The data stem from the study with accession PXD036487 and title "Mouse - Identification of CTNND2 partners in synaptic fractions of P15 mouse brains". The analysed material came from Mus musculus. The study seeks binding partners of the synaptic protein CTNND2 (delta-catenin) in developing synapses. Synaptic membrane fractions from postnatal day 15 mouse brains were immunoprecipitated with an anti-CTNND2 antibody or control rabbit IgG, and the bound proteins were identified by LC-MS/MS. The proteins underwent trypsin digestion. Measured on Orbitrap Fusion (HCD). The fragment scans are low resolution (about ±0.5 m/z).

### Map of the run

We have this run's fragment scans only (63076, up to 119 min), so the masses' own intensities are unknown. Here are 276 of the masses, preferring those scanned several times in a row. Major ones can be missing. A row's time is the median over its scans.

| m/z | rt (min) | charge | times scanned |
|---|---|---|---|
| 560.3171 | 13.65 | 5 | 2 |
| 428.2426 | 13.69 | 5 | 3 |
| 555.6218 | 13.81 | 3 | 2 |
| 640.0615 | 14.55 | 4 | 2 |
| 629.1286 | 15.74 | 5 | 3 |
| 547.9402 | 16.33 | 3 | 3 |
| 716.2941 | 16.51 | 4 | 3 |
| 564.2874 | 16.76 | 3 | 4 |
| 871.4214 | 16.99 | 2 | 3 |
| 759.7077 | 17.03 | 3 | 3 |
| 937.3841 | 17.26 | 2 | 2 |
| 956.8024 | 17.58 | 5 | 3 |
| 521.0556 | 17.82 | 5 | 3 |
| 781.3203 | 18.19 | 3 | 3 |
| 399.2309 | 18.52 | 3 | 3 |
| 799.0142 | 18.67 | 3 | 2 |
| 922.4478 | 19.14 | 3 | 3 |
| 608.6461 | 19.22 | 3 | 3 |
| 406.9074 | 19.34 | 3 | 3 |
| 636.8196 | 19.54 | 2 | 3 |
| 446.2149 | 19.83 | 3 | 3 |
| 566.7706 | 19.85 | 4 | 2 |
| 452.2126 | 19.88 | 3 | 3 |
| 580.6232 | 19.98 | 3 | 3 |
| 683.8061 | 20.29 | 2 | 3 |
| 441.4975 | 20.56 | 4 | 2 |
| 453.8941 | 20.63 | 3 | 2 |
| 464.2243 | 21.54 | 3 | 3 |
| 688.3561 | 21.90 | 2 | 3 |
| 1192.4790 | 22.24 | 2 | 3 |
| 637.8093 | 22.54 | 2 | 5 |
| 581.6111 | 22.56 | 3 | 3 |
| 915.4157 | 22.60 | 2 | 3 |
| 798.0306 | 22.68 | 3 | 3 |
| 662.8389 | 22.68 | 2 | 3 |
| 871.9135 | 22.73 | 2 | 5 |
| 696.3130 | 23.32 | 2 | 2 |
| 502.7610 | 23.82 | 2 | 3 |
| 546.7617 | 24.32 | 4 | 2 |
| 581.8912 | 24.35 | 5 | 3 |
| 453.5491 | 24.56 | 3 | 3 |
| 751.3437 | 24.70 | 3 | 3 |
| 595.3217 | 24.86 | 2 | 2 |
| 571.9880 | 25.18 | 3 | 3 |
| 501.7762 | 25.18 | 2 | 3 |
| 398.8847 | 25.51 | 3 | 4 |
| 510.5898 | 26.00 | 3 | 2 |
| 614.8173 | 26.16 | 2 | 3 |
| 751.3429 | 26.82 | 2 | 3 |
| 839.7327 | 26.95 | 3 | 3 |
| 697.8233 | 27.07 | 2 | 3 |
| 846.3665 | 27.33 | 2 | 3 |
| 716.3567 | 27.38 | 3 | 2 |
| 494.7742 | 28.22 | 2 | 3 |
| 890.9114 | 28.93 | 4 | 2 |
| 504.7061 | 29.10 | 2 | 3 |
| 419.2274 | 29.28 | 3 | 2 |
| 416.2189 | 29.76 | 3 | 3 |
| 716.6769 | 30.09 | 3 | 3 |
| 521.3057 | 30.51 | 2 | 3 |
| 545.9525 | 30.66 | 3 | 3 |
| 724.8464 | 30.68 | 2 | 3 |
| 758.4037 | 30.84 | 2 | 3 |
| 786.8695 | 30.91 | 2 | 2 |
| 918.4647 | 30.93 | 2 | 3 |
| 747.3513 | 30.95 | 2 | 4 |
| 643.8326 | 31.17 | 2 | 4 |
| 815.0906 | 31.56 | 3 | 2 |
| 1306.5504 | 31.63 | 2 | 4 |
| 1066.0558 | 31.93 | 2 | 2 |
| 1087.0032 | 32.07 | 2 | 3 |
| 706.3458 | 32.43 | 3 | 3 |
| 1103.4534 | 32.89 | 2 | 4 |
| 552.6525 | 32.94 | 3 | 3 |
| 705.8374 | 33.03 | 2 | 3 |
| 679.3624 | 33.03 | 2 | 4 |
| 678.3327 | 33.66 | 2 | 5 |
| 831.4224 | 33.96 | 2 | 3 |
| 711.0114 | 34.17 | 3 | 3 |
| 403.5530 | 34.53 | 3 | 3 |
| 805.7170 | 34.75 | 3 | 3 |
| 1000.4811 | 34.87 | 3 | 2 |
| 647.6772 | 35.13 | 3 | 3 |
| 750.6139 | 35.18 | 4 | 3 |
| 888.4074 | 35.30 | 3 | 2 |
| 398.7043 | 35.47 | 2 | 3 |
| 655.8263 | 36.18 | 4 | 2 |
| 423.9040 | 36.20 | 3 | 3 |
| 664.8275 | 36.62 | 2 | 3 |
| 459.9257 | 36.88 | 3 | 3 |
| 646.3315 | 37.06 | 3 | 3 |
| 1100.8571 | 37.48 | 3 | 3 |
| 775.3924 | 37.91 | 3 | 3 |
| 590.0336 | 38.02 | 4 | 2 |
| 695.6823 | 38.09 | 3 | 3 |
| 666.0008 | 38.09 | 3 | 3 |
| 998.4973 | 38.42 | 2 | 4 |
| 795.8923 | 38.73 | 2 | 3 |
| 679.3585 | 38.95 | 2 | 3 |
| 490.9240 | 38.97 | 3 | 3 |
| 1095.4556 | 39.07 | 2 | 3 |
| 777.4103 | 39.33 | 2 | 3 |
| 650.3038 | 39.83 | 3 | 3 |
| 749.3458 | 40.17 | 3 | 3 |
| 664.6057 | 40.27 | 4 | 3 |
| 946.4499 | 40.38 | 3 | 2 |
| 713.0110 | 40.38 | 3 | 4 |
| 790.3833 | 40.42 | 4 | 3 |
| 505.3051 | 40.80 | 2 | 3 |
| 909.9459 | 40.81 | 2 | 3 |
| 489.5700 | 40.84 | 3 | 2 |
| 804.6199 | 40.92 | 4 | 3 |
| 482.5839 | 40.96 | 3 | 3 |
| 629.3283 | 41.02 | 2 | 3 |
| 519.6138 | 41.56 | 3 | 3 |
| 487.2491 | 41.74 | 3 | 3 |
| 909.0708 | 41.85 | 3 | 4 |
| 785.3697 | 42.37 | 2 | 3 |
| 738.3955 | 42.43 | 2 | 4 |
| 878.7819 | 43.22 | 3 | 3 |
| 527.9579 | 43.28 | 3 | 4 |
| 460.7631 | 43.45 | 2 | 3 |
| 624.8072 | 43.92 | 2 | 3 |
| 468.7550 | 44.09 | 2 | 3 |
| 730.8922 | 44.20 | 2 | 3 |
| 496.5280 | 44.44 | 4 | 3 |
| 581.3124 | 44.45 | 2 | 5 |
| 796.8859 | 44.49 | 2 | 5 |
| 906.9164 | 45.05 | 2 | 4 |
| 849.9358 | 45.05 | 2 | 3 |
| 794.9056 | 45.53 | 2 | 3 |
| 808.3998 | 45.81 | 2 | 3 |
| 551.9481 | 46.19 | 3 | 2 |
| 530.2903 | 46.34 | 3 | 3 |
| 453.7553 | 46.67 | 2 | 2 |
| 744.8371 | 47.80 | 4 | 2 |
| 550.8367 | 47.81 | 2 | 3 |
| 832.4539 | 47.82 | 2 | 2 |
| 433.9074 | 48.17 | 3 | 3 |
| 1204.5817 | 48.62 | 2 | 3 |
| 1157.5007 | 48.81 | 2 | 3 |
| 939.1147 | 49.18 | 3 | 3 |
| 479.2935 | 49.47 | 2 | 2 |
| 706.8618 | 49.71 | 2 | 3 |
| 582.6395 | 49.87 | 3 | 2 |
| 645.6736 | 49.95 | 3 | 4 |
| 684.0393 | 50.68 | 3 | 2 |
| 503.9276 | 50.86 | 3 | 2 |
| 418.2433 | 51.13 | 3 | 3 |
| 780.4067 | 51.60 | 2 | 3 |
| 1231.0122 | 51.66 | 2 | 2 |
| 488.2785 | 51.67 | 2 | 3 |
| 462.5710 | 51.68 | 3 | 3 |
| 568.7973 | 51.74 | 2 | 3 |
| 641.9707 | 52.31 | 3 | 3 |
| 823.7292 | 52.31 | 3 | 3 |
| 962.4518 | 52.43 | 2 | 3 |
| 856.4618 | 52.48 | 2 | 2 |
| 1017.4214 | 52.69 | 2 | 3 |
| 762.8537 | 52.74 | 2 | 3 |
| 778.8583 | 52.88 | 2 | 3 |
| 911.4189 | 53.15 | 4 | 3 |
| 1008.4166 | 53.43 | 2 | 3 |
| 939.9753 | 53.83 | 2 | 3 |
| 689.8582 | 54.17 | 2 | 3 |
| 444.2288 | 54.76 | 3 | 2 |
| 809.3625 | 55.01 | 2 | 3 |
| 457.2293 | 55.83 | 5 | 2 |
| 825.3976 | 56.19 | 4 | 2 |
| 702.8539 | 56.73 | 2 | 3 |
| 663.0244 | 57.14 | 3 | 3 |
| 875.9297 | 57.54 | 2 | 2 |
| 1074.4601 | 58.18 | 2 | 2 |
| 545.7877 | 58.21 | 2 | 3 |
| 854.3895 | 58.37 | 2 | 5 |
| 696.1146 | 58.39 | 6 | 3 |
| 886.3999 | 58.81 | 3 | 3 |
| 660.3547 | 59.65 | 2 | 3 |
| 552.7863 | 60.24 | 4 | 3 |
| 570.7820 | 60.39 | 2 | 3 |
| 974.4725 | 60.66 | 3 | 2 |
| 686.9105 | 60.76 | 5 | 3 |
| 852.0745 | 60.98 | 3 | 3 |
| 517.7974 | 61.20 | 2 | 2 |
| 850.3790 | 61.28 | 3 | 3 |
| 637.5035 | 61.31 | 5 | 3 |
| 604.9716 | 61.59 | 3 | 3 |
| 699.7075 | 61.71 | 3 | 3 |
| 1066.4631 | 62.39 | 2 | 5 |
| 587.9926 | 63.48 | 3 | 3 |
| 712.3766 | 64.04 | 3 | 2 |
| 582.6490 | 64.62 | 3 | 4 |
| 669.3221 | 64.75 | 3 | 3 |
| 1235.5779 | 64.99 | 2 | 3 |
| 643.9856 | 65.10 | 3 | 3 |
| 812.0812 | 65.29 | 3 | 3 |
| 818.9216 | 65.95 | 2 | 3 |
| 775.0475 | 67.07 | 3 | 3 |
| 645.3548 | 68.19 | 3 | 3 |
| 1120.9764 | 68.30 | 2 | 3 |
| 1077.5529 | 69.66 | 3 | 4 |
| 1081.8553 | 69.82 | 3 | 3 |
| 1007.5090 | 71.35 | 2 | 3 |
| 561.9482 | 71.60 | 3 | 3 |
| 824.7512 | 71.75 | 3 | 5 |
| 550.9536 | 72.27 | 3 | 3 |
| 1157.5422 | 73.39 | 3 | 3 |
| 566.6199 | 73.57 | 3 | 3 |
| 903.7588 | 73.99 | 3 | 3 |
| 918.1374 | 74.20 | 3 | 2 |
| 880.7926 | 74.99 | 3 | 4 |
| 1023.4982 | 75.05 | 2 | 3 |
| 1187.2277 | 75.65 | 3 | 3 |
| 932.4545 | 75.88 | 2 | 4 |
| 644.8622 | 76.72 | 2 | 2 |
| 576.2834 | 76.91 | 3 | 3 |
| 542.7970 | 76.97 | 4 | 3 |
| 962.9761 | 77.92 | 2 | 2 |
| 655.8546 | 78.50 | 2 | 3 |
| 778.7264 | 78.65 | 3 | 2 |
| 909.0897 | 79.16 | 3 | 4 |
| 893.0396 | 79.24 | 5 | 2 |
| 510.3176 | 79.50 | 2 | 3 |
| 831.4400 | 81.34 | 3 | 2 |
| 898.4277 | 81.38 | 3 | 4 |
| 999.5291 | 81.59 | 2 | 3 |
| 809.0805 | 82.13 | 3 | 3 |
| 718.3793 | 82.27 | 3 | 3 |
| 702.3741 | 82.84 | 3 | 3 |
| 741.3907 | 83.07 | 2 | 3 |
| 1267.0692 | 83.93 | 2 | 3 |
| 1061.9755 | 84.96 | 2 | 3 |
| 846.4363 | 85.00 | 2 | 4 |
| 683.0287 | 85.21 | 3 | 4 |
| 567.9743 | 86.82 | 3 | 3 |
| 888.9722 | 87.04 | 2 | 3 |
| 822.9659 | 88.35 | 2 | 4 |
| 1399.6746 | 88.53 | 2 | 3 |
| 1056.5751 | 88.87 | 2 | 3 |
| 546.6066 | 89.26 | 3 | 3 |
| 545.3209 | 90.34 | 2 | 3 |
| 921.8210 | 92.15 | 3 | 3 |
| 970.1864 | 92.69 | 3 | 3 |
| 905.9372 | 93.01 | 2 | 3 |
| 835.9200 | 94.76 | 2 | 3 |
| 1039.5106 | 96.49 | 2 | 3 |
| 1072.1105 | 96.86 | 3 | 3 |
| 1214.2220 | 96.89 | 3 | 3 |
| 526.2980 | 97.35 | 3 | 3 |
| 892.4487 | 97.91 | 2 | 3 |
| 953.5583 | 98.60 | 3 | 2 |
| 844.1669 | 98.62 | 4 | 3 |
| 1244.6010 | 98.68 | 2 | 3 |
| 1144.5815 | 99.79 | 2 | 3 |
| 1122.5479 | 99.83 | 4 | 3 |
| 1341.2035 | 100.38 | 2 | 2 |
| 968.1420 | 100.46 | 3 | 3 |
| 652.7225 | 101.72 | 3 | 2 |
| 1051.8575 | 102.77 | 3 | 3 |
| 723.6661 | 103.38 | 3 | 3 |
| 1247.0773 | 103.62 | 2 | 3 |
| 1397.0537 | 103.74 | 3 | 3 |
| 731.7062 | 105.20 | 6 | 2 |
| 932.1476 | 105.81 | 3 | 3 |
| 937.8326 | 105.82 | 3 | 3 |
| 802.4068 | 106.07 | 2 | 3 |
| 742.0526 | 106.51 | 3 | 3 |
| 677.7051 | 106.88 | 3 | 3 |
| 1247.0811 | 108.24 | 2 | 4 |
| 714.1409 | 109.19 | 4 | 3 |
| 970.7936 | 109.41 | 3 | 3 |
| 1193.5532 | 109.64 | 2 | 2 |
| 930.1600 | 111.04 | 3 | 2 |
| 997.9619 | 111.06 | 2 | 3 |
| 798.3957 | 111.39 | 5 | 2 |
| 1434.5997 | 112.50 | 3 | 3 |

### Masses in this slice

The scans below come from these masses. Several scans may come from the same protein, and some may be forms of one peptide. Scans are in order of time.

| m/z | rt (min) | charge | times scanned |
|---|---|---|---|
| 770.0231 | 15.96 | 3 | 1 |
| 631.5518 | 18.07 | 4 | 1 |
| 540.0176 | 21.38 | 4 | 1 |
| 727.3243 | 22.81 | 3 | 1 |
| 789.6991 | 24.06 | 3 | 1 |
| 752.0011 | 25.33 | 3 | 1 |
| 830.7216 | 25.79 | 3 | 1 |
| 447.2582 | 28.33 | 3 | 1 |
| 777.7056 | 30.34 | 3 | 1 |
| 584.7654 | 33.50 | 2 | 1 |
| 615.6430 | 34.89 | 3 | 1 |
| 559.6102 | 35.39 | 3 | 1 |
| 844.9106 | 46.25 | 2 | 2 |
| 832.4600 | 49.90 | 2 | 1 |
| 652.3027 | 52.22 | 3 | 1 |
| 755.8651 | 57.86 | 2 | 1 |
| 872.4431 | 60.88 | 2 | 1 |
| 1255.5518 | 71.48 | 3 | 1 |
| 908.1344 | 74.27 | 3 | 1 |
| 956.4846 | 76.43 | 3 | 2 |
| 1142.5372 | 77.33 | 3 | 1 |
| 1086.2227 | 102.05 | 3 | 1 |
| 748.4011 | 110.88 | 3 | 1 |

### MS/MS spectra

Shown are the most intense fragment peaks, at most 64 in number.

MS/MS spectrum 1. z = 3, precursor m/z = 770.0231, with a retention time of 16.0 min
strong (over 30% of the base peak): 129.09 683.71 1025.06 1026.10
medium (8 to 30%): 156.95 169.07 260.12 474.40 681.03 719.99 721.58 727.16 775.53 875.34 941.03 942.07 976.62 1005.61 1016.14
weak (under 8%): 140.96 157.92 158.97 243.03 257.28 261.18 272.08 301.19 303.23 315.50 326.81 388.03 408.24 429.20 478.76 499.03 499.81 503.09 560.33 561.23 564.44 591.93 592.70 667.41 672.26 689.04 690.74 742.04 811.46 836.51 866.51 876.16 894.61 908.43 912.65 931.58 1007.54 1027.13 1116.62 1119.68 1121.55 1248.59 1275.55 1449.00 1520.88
Candidate: MKPAMETAAEENTEQSQERK
Estimated probability: 0.99
Also possible: none in contention
Protein: Neuronal membrane glycoprotein M6-b (Gpm6b, P35803)
Annotated peaks: 129.09: y1-H2O, 260.12: b2, 303.23: y2, 683.71: y18^3+, 721.58: b19^3+, 775.53: y6, 875.34: y15^2+ or b16^2+, 931.58: b9, 941.03: y16^2+, 976.62: y17^2+, 1005.61: y8, 1016.14: y18-H2O^2+, 1025.06: y18^2+, 1119.68: y9, 1248.59: y10

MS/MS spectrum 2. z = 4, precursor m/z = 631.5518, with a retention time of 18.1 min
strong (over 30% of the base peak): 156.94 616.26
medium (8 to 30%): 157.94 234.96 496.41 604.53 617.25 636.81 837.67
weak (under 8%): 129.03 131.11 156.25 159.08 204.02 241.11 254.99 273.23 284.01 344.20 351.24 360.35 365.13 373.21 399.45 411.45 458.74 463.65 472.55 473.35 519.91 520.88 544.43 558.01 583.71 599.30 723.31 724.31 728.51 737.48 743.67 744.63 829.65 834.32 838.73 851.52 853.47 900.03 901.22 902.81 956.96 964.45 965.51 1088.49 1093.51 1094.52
Candidate: RESQDPHSIHDKELQDQEFGK
Estimated probability: 0.99
Also possible: none in contention
Protein: 182 kDa tankyrase-1-binding protein (Tnks1bp1, P58871)
Annotated peaks: 204.02: y2, 351.24: y3, 373.21: b3, 599.30: b5-NH3, 604.53: y15^3+, 616.26: b5, 617.25: b5 M+1, 636.81: y16^3+, 723.31: y6, 737.48: y12^2+, 834.32: y7-NH3, 837.67: y14^2+, 851.52: y7, 964.45: y8, 1093.51: y9, 1094.52: y9 M+1

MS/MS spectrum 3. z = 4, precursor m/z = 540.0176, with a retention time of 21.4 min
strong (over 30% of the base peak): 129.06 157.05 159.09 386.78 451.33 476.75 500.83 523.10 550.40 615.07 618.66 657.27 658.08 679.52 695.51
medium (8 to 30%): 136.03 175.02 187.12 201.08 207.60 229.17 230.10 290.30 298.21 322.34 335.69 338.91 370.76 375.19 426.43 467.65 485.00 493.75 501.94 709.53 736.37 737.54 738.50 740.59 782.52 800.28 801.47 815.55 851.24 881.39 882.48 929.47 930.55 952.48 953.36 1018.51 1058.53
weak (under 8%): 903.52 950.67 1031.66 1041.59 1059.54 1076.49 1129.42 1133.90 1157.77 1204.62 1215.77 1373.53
Candidate: ASRVPSSDEEVVEEPQSRR
Estimated probability: 0.99
Also possible: none in contention
Protein: 182 kDa tankyrase-1-binding protein (Tnks1bp1, P58871)
Annotated peaks: 157.05: y1-H2O, 159.09: b2, 175.02: y1, 207.60: b4^2+, 298.21: b3-NH3, 322.34: y5^2+, 386.78: y6^2+, 451.33: y7^2+, 500.83: y8^2+, 550.40: y9^2+, 615.07: y10^2+ or y16^3+, 679.52: y11^2+, 800.28: b8, 801.47: b8 M+1, 929.47: b9, 1058.53: b10, 1059.54: b10 M+1, 1157.77: b11

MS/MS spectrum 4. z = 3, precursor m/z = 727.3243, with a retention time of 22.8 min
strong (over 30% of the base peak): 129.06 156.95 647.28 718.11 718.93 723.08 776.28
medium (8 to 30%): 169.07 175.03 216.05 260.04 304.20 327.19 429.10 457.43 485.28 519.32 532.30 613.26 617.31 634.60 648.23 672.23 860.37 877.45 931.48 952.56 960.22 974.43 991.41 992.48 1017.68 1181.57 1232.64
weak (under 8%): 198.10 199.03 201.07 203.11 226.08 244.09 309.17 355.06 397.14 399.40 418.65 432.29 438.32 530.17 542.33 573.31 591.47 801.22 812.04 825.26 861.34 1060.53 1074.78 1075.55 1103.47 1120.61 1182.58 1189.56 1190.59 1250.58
Relative to scan 1, the neutral mass is about 128.10 Da lighter. Recurring here: that scan's b2 and b9. Moved by the same mass: that scan's y2 to 175.03 (y1 here), y6 to 647.28 (y5 here), y8 to 877.45 (y7 here), y9 to 991.41 (y8 here), y10 to 1120.61 (y9 here).
Candidate: MKPAMETAAEENTEQSQER
Estimated probability: 0.99
Also possible: none in contention
Protein: Neuronal membrane glycoprotein M6-b (Gpm6b, P35803)
Annotated peaks: 156.95: y1-H2O, 175.03: y1, 260.04: b2, 304.20: y2, 432.29: y3, 457.43: b9-H2O^2+, 519.32: y4, 542.33: b5-NH3, 647.28: y5, 648.23: y5 M+1, 776.28: y6, 860.37: b8, 861.34: b8 M+1, 877.45: y7, 931.48: b9, 974.43: y8-NH3, 991.41: y8, 992.48: y8 M+1, 1060.53: b10, 1103.47: y9-NH3, 1120.61: y9, 1189.56: b11

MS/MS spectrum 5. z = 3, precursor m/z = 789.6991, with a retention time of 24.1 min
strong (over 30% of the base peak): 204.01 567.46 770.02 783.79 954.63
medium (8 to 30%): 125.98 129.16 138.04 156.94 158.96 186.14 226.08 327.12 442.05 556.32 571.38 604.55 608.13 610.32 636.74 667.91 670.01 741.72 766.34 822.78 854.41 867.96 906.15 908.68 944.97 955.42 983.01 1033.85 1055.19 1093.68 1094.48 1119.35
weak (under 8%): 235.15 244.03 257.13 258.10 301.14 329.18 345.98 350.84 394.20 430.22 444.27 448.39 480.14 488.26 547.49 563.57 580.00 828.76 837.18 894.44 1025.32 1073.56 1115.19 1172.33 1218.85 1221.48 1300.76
Compared with scan 2, this peptide measures about 156.10 Da lighter. The peaks in common include scan 2's y2, y9, y15^3+ and y16^3+.
Candidate: ESQDPHSIHDKELQDQEFGK
Estimated probability: 0.99
Also possible: none in contention
Protein: 182 kDa tankyrase-1-binding protein (Tnks1bp1, P58871)
Annotated peaks: 129.16: y1-H2O, 186.14: y2-H2O, 204.01: y2, 327.12: b3-H2O, 442.05: b4-H2O, 480.14: y4, 547.49: y9^2+, 604.55: y15^3+, 608.13: y5, 636.74: y16^3+, 783.79: p-H2O^3+, 822.78: b14^2+, 894.44: b8, 906.15: y15^2+, 954.63: y16^2+, 1073.56: b18-H2O^2+, 1093.68: y9, 1119.35: y19^2+, 1221.48: y10

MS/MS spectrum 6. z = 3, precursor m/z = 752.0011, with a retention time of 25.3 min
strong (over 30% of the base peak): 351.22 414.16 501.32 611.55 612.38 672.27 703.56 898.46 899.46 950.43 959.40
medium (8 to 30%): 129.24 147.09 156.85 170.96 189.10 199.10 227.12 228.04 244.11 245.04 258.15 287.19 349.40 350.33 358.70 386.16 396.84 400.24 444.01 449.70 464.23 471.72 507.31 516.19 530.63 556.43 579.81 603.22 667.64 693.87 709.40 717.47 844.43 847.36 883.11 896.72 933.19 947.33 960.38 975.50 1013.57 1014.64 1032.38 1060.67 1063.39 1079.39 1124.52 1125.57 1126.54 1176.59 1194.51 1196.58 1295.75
Candidate: RASVSTNQDTDENDQELGM(ox)K
Estimated probability: 0.99
Also possible: none in contention
Protein: 182 kDa tankyrase-1-binding protein (Tnks1bp1, P58871)
Annotated peaks: 147.09: y1, 228.04: b2, 287.19: a3, 351.22: y3, 358.70: b7^2+, 414.16: b4, 464.23: y4, 501.32: b5, 530.63: b10^2+, 844.43: b8, 950.43: y8, 959.40: b9, 960.38: b9 M+1, 1079.39: y9, 1194.51: y10

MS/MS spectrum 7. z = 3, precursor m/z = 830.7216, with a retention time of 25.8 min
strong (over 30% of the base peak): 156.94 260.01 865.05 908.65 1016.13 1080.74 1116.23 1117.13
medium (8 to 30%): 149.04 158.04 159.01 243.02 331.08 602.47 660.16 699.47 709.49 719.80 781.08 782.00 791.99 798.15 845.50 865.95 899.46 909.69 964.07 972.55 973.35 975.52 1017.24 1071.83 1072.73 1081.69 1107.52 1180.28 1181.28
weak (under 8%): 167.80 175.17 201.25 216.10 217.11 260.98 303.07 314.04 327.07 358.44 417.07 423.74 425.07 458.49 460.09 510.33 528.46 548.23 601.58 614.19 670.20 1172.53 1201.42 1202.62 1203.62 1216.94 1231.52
Candidate: MQAESQSPTNVDLEDKEREQR
Estimated probability: 0.99
Also possible: none in contention
Protein: 182 kDa tankyrase-1-binding protein (Tnks1bp1, P58871)
Annotated peaks: 156.94: y1-H2O, 175.17: y1, 243.02: b2-NH3, 260.01: b2, 314.04: b3-NH3, 331.08: b3, 460.09: b4, 845.50: y6, 865.05: y14^2+, 899.46: y15-H2O^2+, 908.65: y15^2+, 972.55: y16^2+, 1016.13: y17^2+, 1080.74: y18^2+, 1116.23: y19^2+, 1180.28: y20^2+, 1202.62: y9

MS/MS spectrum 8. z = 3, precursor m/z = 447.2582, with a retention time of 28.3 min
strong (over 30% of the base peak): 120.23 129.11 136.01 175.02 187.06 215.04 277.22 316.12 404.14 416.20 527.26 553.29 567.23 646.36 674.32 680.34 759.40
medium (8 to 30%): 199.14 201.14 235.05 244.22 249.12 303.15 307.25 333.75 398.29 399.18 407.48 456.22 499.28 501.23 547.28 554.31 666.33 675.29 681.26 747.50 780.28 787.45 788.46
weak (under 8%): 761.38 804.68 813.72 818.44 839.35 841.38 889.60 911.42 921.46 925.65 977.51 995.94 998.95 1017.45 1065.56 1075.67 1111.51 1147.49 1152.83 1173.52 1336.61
Candidate: AREVAFIHIQR
Estimated probability: 0.98
Also possible: none in contention
Protein: Apical junction component 1 homolog (Ajm1, A2AJA9)
Annotated peaks: 120.23: imm(F), 175.02: y1, 277.22: y4^2+, 303.15: y2, 333.75: y5^2+, 398.29: y3-H2O or y6-H2O^2+, 407.48: y6^2+, 416.20: y3, 456.22: b4, 499.28: a5, 527.26: b5, 553.29: y4, 554.31: y4 M+1, 666.33: y5, 674.32: b6, 675.29: b6 M+1, 787.45: b7, 788.46: b7 M+1

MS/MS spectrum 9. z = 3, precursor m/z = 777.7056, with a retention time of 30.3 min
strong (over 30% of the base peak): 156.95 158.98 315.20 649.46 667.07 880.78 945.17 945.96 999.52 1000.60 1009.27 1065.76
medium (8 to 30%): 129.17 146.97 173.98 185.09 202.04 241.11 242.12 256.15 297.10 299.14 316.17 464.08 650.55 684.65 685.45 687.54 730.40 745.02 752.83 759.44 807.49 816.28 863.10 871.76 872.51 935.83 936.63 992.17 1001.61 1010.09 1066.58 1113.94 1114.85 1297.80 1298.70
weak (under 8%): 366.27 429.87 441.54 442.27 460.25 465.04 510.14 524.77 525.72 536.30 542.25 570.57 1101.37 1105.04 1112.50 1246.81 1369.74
Candidate: NSLQEQQEEEEEARKNLEK
Estimated probability: 0.99
Also possible: none in contention
Protein: Myosin-10 (Myh10, Q61879)
Annotated peaks: 129.17: y1-H2O, 146.97: y1, 173.98: a2, 185.09: b2-NH3, 202.04: b2, 297.10: b3-H2O, 315.20: b3, 429.87: y7^2+, 752.83: y12^2+, 807.49: y13-H2O^2+, 816.28: y13^2+, 880.78: y14^2+, 945.17: y15^2+, 1009.27: y16^2+, 1065.76: y17^2+

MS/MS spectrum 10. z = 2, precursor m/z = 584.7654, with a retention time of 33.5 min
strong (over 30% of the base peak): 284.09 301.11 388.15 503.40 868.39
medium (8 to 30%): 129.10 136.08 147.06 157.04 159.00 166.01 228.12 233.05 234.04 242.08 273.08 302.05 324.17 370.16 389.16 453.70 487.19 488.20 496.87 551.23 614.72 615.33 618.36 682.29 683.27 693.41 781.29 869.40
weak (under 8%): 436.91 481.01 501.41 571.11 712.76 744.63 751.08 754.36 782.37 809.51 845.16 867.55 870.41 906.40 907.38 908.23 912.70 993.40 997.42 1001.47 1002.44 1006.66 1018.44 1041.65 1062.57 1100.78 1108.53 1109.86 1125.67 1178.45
Candidate: YHWMYPGSK
Estimated probability: 0.99
Also possible: none in contention
Protein: Neuronal membrane glycoprotein M6-b (Gpm6b, P35803)
Annotated peaks: 129.10: y1-H2O, 147.06: y1, 159.00: imm(W), 273.08: a2 or y3-H2O, 301.11: b2, 370.16: y4-H2O, 388.15: y4, 389.16: y4 M+1, 487.19: b3, 503.40: y8^2+, 551.23: y5, 618.36: b4, 682.29: y6, 683.27: y6 M+1, 781.29: b5, 782.37: b5 M+1, 868.39: y7, 869.40: y7 M+1

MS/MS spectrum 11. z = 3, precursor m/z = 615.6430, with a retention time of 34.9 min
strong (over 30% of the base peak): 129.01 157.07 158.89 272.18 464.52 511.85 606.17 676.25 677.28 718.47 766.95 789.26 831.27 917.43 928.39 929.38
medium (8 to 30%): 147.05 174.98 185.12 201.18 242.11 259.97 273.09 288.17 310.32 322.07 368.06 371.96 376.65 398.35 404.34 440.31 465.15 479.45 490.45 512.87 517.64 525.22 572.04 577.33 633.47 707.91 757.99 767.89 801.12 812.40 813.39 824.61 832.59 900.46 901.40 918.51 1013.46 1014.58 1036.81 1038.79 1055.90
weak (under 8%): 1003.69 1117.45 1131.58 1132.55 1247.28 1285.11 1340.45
Candidate: RFSEGVLQPPSQDQEK
Estimated probability: 0.99
Also possible: none in contention
Protein: 182 kDa tankyrase-1-binding protein (Tnks1bp1, P58871)
Annotated peaks: 129.01: a1 or y1-H2O, 147.05: y1, 464.52: y8^2+, 577.33: b5, 676.25: b6, 677.28: b6 M+1, 789.26: b7, 813.39: y7-H2O, 831.27: y7, 917.43: b8, 918.51: b8 M+1, 928.39: y8, 929.38: y8 M+1

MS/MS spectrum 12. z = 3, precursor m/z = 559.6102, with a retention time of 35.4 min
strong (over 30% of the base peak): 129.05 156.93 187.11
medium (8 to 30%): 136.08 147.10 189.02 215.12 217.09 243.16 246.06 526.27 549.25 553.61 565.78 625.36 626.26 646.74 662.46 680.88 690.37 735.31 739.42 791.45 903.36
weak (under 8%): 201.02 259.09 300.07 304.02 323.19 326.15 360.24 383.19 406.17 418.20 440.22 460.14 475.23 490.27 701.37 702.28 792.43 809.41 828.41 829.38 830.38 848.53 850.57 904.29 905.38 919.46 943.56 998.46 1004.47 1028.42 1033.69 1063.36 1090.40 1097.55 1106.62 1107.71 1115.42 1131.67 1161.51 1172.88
Candidate: QGLETDNKELACEVK
Estimated probability: 0.99
Also possible: none in contention
Protein: Myosin-10 (Myh10, Q61879)
Annotated peaks: 129.05: y1-H2O, 147.10: y1, 246.06: y2, 549.25: y5, 553.61: p-H2O^3+, 565.78: y10-H2O^2+, 625.36: y11^2+, 626.26: b6-H2O, 662.46: y6, 680.88: y12-H2O^2+, 791.45: y7, 792.43: y7 M+1, 919.46: y8, 998.46: b9-NH3

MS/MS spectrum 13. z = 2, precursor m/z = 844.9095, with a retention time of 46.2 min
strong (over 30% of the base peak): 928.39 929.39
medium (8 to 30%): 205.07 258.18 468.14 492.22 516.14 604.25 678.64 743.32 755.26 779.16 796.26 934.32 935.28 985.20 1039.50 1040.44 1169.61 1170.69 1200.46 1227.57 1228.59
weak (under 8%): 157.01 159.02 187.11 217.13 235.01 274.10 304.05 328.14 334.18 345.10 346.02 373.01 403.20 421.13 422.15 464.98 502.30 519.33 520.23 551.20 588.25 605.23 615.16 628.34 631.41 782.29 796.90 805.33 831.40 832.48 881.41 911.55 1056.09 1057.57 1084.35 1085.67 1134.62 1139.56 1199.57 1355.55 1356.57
Compared with scan 11, the neutral mass is about 156.10 Da lighter. Shared peaks include scan 11's y7, y8 and y8^2+. Moved by the same mass: that scan's b5 to 421.13 (b4 here).
Candidate: FSEGVLQPPSQDQEK
Estimated probability: 0.99
Also possible: none in contention
Protein: 182 kDa tankyrase-1-binding protein (Tnks1bp1, P58871)
Annotated peaks: 217.13: b2-H2O, 235.01: b2, 258.18: y2-H2O, 403.20: b4-H2O, 421.13: b4, 464.98: y8^2+, 492.22: a5, 519.33: y4, 743.32: b7-H2O, 831.40: y7, 911.55: y8-NH3, 928.39: y8, 929.39: y8 M+1, 1039.50: y9-NH3, 1169.61: y10

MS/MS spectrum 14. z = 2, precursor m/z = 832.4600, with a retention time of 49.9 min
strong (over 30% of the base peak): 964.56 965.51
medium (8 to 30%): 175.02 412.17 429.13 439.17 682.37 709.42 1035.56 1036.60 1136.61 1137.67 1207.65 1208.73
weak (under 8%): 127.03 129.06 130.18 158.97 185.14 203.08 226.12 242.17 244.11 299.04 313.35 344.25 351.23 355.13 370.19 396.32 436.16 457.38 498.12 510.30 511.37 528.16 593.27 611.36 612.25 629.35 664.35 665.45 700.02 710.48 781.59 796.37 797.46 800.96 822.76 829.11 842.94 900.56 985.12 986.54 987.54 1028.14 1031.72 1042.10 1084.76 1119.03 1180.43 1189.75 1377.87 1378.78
Candidate: ASQGLATAPASPPVLQR
Estimated probability: 0.99
Also possible: none in contention
Protein: Apical junction component 1 homolog (Ajm1, A2AJA9)
Annotated peaks: 158.97: b2, 175.02: y1, 344.25: b4, 429.13: a5, 439.17: b5-H2O, 510.30: b6-H2O, 528.16: b6, 611.36: b7-H2O, 629.35: b7, 682.37: b8-H2O, 709.42: y6, 710.48: y6 M+1, 796.37: y7, 964.56: y9, 965.51: y9 M+1, 1035.56: y10, 1036.60: y10 M+1, 1136.61: y11, 1137.67: y11 M+1, 1207.65: y12, 1208.73: y12 M+1, 1377.87: y14

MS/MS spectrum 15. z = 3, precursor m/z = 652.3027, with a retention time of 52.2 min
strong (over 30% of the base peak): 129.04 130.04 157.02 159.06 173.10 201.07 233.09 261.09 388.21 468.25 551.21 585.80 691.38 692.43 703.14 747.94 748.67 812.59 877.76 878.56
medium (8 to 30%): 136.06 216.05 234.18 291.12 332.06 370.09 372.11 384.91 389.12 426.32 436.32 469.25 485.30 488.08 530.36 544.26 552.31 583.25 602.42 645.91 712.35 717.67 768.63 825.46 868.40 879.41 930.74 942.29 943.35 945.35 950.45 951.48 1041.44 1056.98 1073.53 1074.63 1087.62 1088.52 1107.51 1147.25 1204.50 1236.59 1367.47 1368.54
Relative to scan 10, this peptide measures about 786.37 Da heavier. The peaks in common include scan 10's y4, y5 and y7. Shifted by that mass: that scan's b2 to 1087.62 (b9 here).
Candidate: AEMEIGRYHWMYPGSK
Estimated probability: 0.99
Also possible: none in contention
Protein: Neuronal membrane glycoprotein M6-b (Gpm6b, P35803)
Annotated peaks: 129.04: y1-H2O, 136.06: imm(Y), 159.06: imm(W), 173.10: a2, 201.07: b2, 216.05: y2-H2O, 291.12: y3, 332.06: b3, 388.21: y4, 389.12: y4 M+1, 544.26: b9^2+, 551.21: y5, 585.80: y14^3+, 691.38: y11^2+, 703.14: b11^2+, 747.94: y12^2+, 812.59: y13^2+, 868.40: y7, 877.76: y14^2+, 942.29: y15^2+, 950.45: b8, 1087.62: b9, 1088.52: b9 M+1

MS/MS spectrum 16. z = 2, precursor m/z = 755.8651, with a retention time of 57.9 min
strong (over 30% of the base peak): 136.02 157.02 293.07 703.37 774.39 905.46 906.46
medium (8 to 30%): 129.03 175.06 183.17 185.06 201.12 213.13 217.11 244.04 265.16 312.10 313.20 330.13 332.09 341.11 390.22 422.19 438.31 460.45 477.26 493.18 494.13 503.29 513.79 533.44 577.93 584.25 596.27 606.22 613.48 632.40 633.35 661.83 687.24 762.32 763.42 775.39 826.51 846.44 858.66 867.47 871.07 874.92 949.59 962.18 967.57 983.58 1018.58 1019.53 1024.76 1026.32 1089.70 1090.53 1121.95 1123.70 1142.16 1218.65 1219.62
Candidate: YEEALMAAEISQR
Estimated probability: 0.99
Also possible: none in contention
Protein: Vacuolar protein sorting-associated protein 41 homolog (Vps41, Q5KU39)
Annotated peaks: 157.02: y1-H2O, 175.06: y1, 265.16: a2, 293.07: b2, 390.22: y3, 422.19: b3, 493.18: b4, 494.13: b4 M+1, 503.29: y4, 606.22: b5, 632.40: y5, 703.37: y6, 774.39: y7, 775.39: y7 M+1, 905.46: y8, 906.46: y8 M+1, 1018.58: y9, 1089.70: y10, 1090.53: y10 M+1, 1218.65: y11, 1219.62: y11 M+1

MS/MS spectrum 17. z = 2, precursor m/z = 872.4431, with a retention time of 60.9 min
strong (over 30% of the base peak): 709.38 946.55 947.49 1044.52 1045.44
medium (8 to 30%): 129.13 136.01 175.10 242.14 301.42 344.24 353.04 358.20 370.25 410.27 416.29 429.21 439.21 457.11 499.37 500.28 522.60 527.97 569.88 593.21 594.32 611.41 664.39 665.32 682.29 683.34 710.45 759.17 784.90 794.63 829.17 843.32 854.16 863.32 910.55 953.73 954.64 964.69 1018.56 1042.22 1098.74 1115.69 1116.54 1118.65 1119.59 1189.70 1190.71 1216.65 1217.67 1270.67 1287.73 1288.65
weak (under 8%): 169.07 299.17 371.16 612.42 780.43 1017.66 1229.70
Relative to scan 14, this peptide measures about 79.97 Da heavier. The peaks in common include scan 14's b4, y1 and y6. Shifted by that mass: that scan's y9 to 1044.52, y10 to 1115.69, y11 to 1216.65, y12 to 1287.73.
Candidate: ASQGLATAPAS(ph)PPVLQR
Estimated probability: 0.99
Also possible: none in contention
Protein: Apical junction component 1 homolog (Ajm1, A2AJA9)
Annotated peaks: 175.10: y1, 344.24: b4, 416.29: y3, 429.21: a5, 439.21: b5-H2O, 457.11: b5, 500.28: a6, 611.41: b7-H2O, 682.29: b8-H2O, 709.38: y6, 710.45: y6 M+1, 780.43: b9-NH3, 863.32: p-H2O^2+, 946.55: y9-H3PO4, 947.49: y8, 1017.66: y10-H3PO4, 1018.56: b11-NH3, 1044.52: y9, 1045.44: y9 M+1, 1115.69: y10, 1116.54: y10 M+1, 1118.65: y11-H3PO4, 1119.59: y11-H3PO4 M+1, 1189.70: y12-H3PO4, 1190.71: y12-H3PO4 M+1, 1216.65: y11, 1217.67: y11 M+1, 1229.70: b13, 1270.67: y12-NH3, 1287.73: y12, 1288.65: y12 M+1

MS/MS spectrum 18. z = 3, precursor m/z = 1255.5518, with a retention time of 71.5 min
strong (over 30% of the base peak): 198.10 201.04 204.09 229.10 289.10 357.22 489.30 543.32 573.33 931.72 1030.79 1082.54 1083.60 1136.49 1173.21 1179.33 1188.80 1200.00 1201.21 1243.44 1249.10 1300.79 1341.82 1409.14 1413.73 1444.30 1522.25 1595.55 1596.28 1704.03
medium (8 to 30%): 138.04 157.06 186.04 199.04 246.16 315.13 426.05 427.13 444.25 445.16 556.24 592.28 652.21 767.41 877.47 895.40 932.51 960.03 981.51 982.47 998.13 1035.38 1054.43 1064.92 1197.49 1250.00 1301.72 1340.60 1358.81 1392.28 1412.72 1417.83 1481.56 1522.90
Candidate: DLQSEFGVATDSHHSSFGSSSWSQDTSQN(deam)YSLGGR as its M+2 isotope
Estimated probability: 0.85
Also possible: none in contention
Protein: 182 kDa tankyrase-1-binding protein (Tnks1bp1, P58871)
Annotated peaks: 201.04: a2, 229.10: b2, 289.10: y3, 357.22: b3, 444.25: b4, 489.30: y5, 556.24: b5-NH3, 573.33: b5, 767.41: y7, 877.47: y8-H2O, 895.40: y8, 982.47: y9, 1082.54: b21^2+, 1083.60: y10, 1136.49: y32^3+, 1188.80: y22^2+, 1249.10: p-H2O^3+, 1300.79: y24^2+, 1340.60: b25^2+, 1413.73: y13, 1444.30: y27^2+, 1522.25: y29^2+, 1595.55: y30^2+, 1704.03: y32^2+

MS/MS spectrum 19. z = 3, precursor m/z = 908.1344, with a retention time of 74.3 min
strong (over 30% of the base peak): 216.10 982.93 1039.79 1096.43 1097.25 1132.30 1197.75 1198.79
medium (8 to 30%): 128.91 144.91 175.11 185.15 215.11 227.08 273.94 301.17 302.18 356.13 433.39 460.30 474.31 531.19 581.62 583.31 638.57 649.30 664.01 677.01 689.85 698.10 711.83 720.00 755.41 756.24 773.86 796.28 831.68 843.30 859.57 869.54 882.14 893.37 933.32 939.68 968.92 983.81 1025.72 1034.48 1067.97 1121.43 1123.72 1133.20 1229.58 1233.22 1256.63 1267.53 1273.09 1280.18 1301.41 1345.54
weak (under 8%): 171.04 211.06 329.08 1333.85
Candidate: SGAIMANLSDTEIQREIGISNPLHR
Estimated probability: 0.99
Also possible: none in contention
Protein: Liprin-alpha-3 (Ppfia3, P60469)
Annotated peaks: 144.91: b2, 175.11: y1, 216.10: b3, 301.17: a4, 329.08: b4, 460.30: b5, 474.31: y12^3+, 531.19: b6, 755.41: y20^3+, 831.68: y14^2+, 882.14: y15^2+, 893.37: y8, 939.68: y16^2+, 982.93: y17^2+, 1039.79: y18^2+, 1096.43: y19^2+, 1132.30: y20^2+, 1197.75: y21^2+

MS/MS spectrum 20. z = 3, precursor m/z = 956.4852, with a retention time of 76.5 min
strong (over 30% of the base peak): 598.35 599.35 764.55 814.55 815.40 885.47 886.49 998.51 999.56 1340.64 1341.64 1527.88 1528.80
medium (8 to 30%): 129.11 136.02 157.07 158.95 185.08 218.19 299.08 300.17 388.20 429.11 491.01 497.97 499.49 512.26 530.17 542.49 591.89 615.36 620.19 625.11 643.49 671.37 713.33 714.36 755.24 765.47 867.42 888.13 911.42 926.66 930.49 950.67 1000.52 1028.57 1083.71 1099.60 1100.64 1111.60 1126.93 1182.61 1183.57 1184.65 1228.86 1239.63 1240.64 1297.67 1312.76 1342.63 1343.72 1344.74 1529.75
Candidate: MGPPGRESVSLAGTPSDETLATDPLGLAK
Estimated probability: 0.99
Also possible: none in contention
Protein: Liprin-alpha-3 (Ppfia3, P60469)
Annotated peaks: 129.11: y1-H2O, 218.19: y2, 388.20: y4, 591.89: b12^2+, 598.35: y6, 599.35: y6 M+1, 713.33: y7, 764.55: y15^2+, 814.55: y8, 867.42: y9-H2O, 885.47: y9, 886.49: y9 M+1, 911.42: b9, 926.66: b19-H2O^2+ or y19-H2O^2+, 950.67: p-H2O^3+, 998.51: b10 or y10, 1028.57: y21^2+, 1099.60: y11, 1100.64: y11 M+1, 1111.60: b11, 1182.61: b12, 1183.57: b12 M+1, 1239.63: b13, 1340.64: b14, 1341.64: b14 M+1, 1343.72: y13, 1344.74: y13 M+1, 1527.88: y15, 1528.80: y15 M+1

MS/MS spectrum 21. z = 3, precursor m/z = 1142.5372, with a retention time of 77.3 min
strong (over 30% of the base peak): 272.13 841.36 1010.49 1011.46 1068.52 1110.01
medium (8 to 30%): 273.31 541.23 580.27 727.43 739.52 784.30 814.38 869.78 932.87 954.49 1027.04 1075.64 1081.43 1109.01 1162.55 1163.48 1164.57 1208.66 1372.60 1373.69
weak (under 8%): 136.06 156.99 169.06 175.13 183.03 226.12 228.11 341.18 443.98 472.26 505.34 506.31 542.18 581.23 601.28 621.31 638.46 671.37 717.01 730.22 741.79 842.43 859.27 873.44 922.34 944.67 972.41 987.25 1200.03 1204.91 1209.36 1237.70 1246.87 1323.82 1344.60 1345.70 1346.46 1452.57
Candidate: GSTLREGTAMASPLPQDMEEELAPVGSEPGDPR as its M+1 isotope
Estimated probability: 0.90
Also possible: none in contention
Protein: 182 kDa tankyrase-1-binding protein (Tnks1bp1, P58871)
Annotated peaks: 156.99: y1-H2O, 175.13: y1, 228.11: b3-H2O, 272.13: y2, 341.18: b4-H2O, 541.23: y5, 542.18: y5 M+1, 784.30: b8-H2O, 814.38: y8, 873.44: b9, 922.34: b18^2+, 1010.49: y10, 1011.46: y10 M+1, 1027.04: y19^2+, 1075.64: b11, 1081.43: y11, 1162.55: b12, 1163.48: b12 M+1, 1372.60: b14, 1373.69: b14 M+1

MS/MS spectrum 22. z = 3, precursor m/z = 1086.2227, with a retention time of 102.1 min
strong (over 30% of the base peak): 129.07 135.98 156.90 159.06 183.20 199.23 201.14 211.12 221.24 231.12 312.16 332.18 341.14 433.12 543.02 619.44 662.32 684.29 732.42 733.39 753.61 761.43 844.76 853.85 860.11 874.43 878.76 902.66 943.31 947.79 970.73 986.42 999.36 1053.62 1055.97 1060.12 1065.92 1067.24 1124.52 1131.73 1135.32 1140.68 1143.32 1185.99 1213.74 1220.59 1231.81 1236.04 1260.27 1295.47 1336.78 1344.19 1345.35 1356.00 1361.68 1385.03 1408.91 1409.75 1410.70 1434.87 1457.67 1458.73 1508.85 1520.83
Candidate: not identified

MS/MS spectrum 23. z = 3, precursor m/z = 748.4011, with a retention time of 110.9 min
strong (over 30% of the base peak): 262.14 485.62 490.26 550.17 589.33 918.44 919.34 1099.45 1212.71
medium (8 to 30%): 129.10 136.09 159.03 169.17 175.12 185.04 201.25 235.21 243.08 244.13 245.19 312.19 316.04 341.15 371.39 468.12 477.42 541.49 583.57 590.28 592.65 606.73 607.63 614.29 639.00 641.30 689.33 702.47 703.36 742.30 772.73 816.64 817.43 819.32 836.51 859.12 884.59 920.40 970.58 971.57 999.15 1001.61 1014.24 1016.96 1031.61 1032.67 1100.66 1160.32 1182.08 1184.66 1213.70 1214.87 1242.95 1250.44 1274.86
Candidate: QRSLEQLDELITDLVIDSR
Estimated probability: 0.99
Also possible: none in contention
Protein: Apical junction component 1 homolog (Ajm1, A2AJA9)
Annotated peaks: 175.12: y1, 243.08: b4^2+, 244.13: y2-H2O, 262.14: y2, 485.62: b8^2+, 490.26: y4, 541.49: b9-H2O^2+, 550.17: b9^2+, 589.33: y5, 590.28: y5 M+1, 606.73: b10^2+, 614.29: b5, 702.47: y6, 817.43: y7, 918.44: y8, 919.34: y8 M+1, 970.58: b8, 1031.61: y9, 1032.67: y9 M+1, 1099.45: b9, 1212.71: b10, 1213.70: b10 M+1

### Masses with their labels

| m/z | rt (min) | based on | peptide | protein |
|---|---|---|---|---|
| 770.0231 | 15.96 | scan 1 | MKPAMETAAEENTEQSQERK | Gpm6b |
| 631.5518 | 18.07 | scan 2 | RESQDPHSIHDKELQDQEFGK | Tnks1bp1 |
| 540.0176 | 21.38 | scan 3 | ASRVPSSDEEVVEEPQSRR | Tnks1bp1 |
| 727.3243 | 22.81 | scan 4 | MKPAMETAAEENTEQSQER | Gpm6b |
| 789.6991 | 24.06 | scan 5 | ESQDPHSIHDKELQDQEFGK | Tnks1bp1 |
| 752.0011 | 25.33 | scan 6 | RASVSTNQDTDENDQELGM(ox)K | Tnks1bp1 |
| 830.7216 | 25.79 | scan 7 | MQAESQSPTNVDLEDKEREQR | Tnks1bp1 |
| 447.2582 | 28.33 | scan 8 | AREVAFIHIQR | Ajm1 |
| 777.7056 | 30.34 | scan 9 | NSLQEQQEEEEEARKNLEK | Myh10 |
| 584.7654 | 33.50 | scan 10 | YHWMYPGSK | Gpm6b |
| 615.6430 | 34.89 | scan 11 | RFSEGVLQPPSQDQEK | Tnks1bp1 |
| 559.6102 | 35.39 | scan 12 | QGLETDNKELACEVK | Myh10 |
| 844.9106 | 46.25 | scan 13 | FSEGVLQPPSQDQEK | Tnks1bp1 |
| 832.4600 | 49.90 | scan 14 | ASQGLATAPASPPVLQR | Ajm1 |
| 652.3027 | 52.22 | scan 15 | AEMEIGRYHWMYPGSK | Gpm6b |
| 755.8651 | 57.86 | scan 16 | YEEALMAAEISQR | Vps41 |
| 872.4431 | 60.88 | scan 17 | ASQGLATAPAS(ph)PPVLQR | Ajm1 |
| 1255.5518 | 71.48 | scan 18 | DLQSEFGVATDSHHSSFGSSSWSQDTSQN(deam)YSLGGR as its M+2 isotope | Tnks1bp1 |
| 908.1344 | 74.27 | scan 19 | SGAIMANLSDTEIQREIGISNPLHR | Ppfia3 |
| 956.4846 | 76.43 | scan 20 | MGPPGRESVSLAGTPSDETLATDPLGLAK | Ppfia3 |
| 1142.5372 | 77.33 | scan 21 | GSTLREGTAMASPLPQDMEEELAPVGSEPGDPR as its M+1 isotope | Tnks1bp1 |
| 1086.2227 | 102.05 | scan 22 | no label | - |
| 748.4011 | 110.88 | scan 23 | QRSLEQLDELITDLVIDSR | Ajm1 |

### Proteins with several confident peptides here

- Scans 1, 4, 10 and 15: 4 peptides of Neuronal membrane glycoprotein M6-b (Gpm6b, P35803). These scans cover residues 1-20 and 25-40 of its 328 residues.
- Scans 2, 3, 5, 6, 7, 11, 13, 18 and 21: 9 peptides of 182 kDa tankyrase-1-binding protein (Tnks1bp1, P58871). These scans cover residues 3-35, 427-442, 728-762, 843-863, 885-904, 1057-1077 and 1606-1624 of its 1720 residues.
- Scans 8, 14, 17 and 23: 3 peptides of Apical junction component 1 homolog (Ajm1, A2AJA9). These scans cover residues 99-115, 574-592 and 892-902 of its 974 residues.
- Scans 9 and 12: 2 peptides of Myosin-10 (Myh10, Q61879). These scans cover residues 1227-1241 and 1346-1364 of its 1976 residues.
- Scans 19 and 20: 2 peptides of Liprin-alpha-3 (Ppfia3, P60469). These scans cover residues 779-807 and 867-891 of its 1194 residues.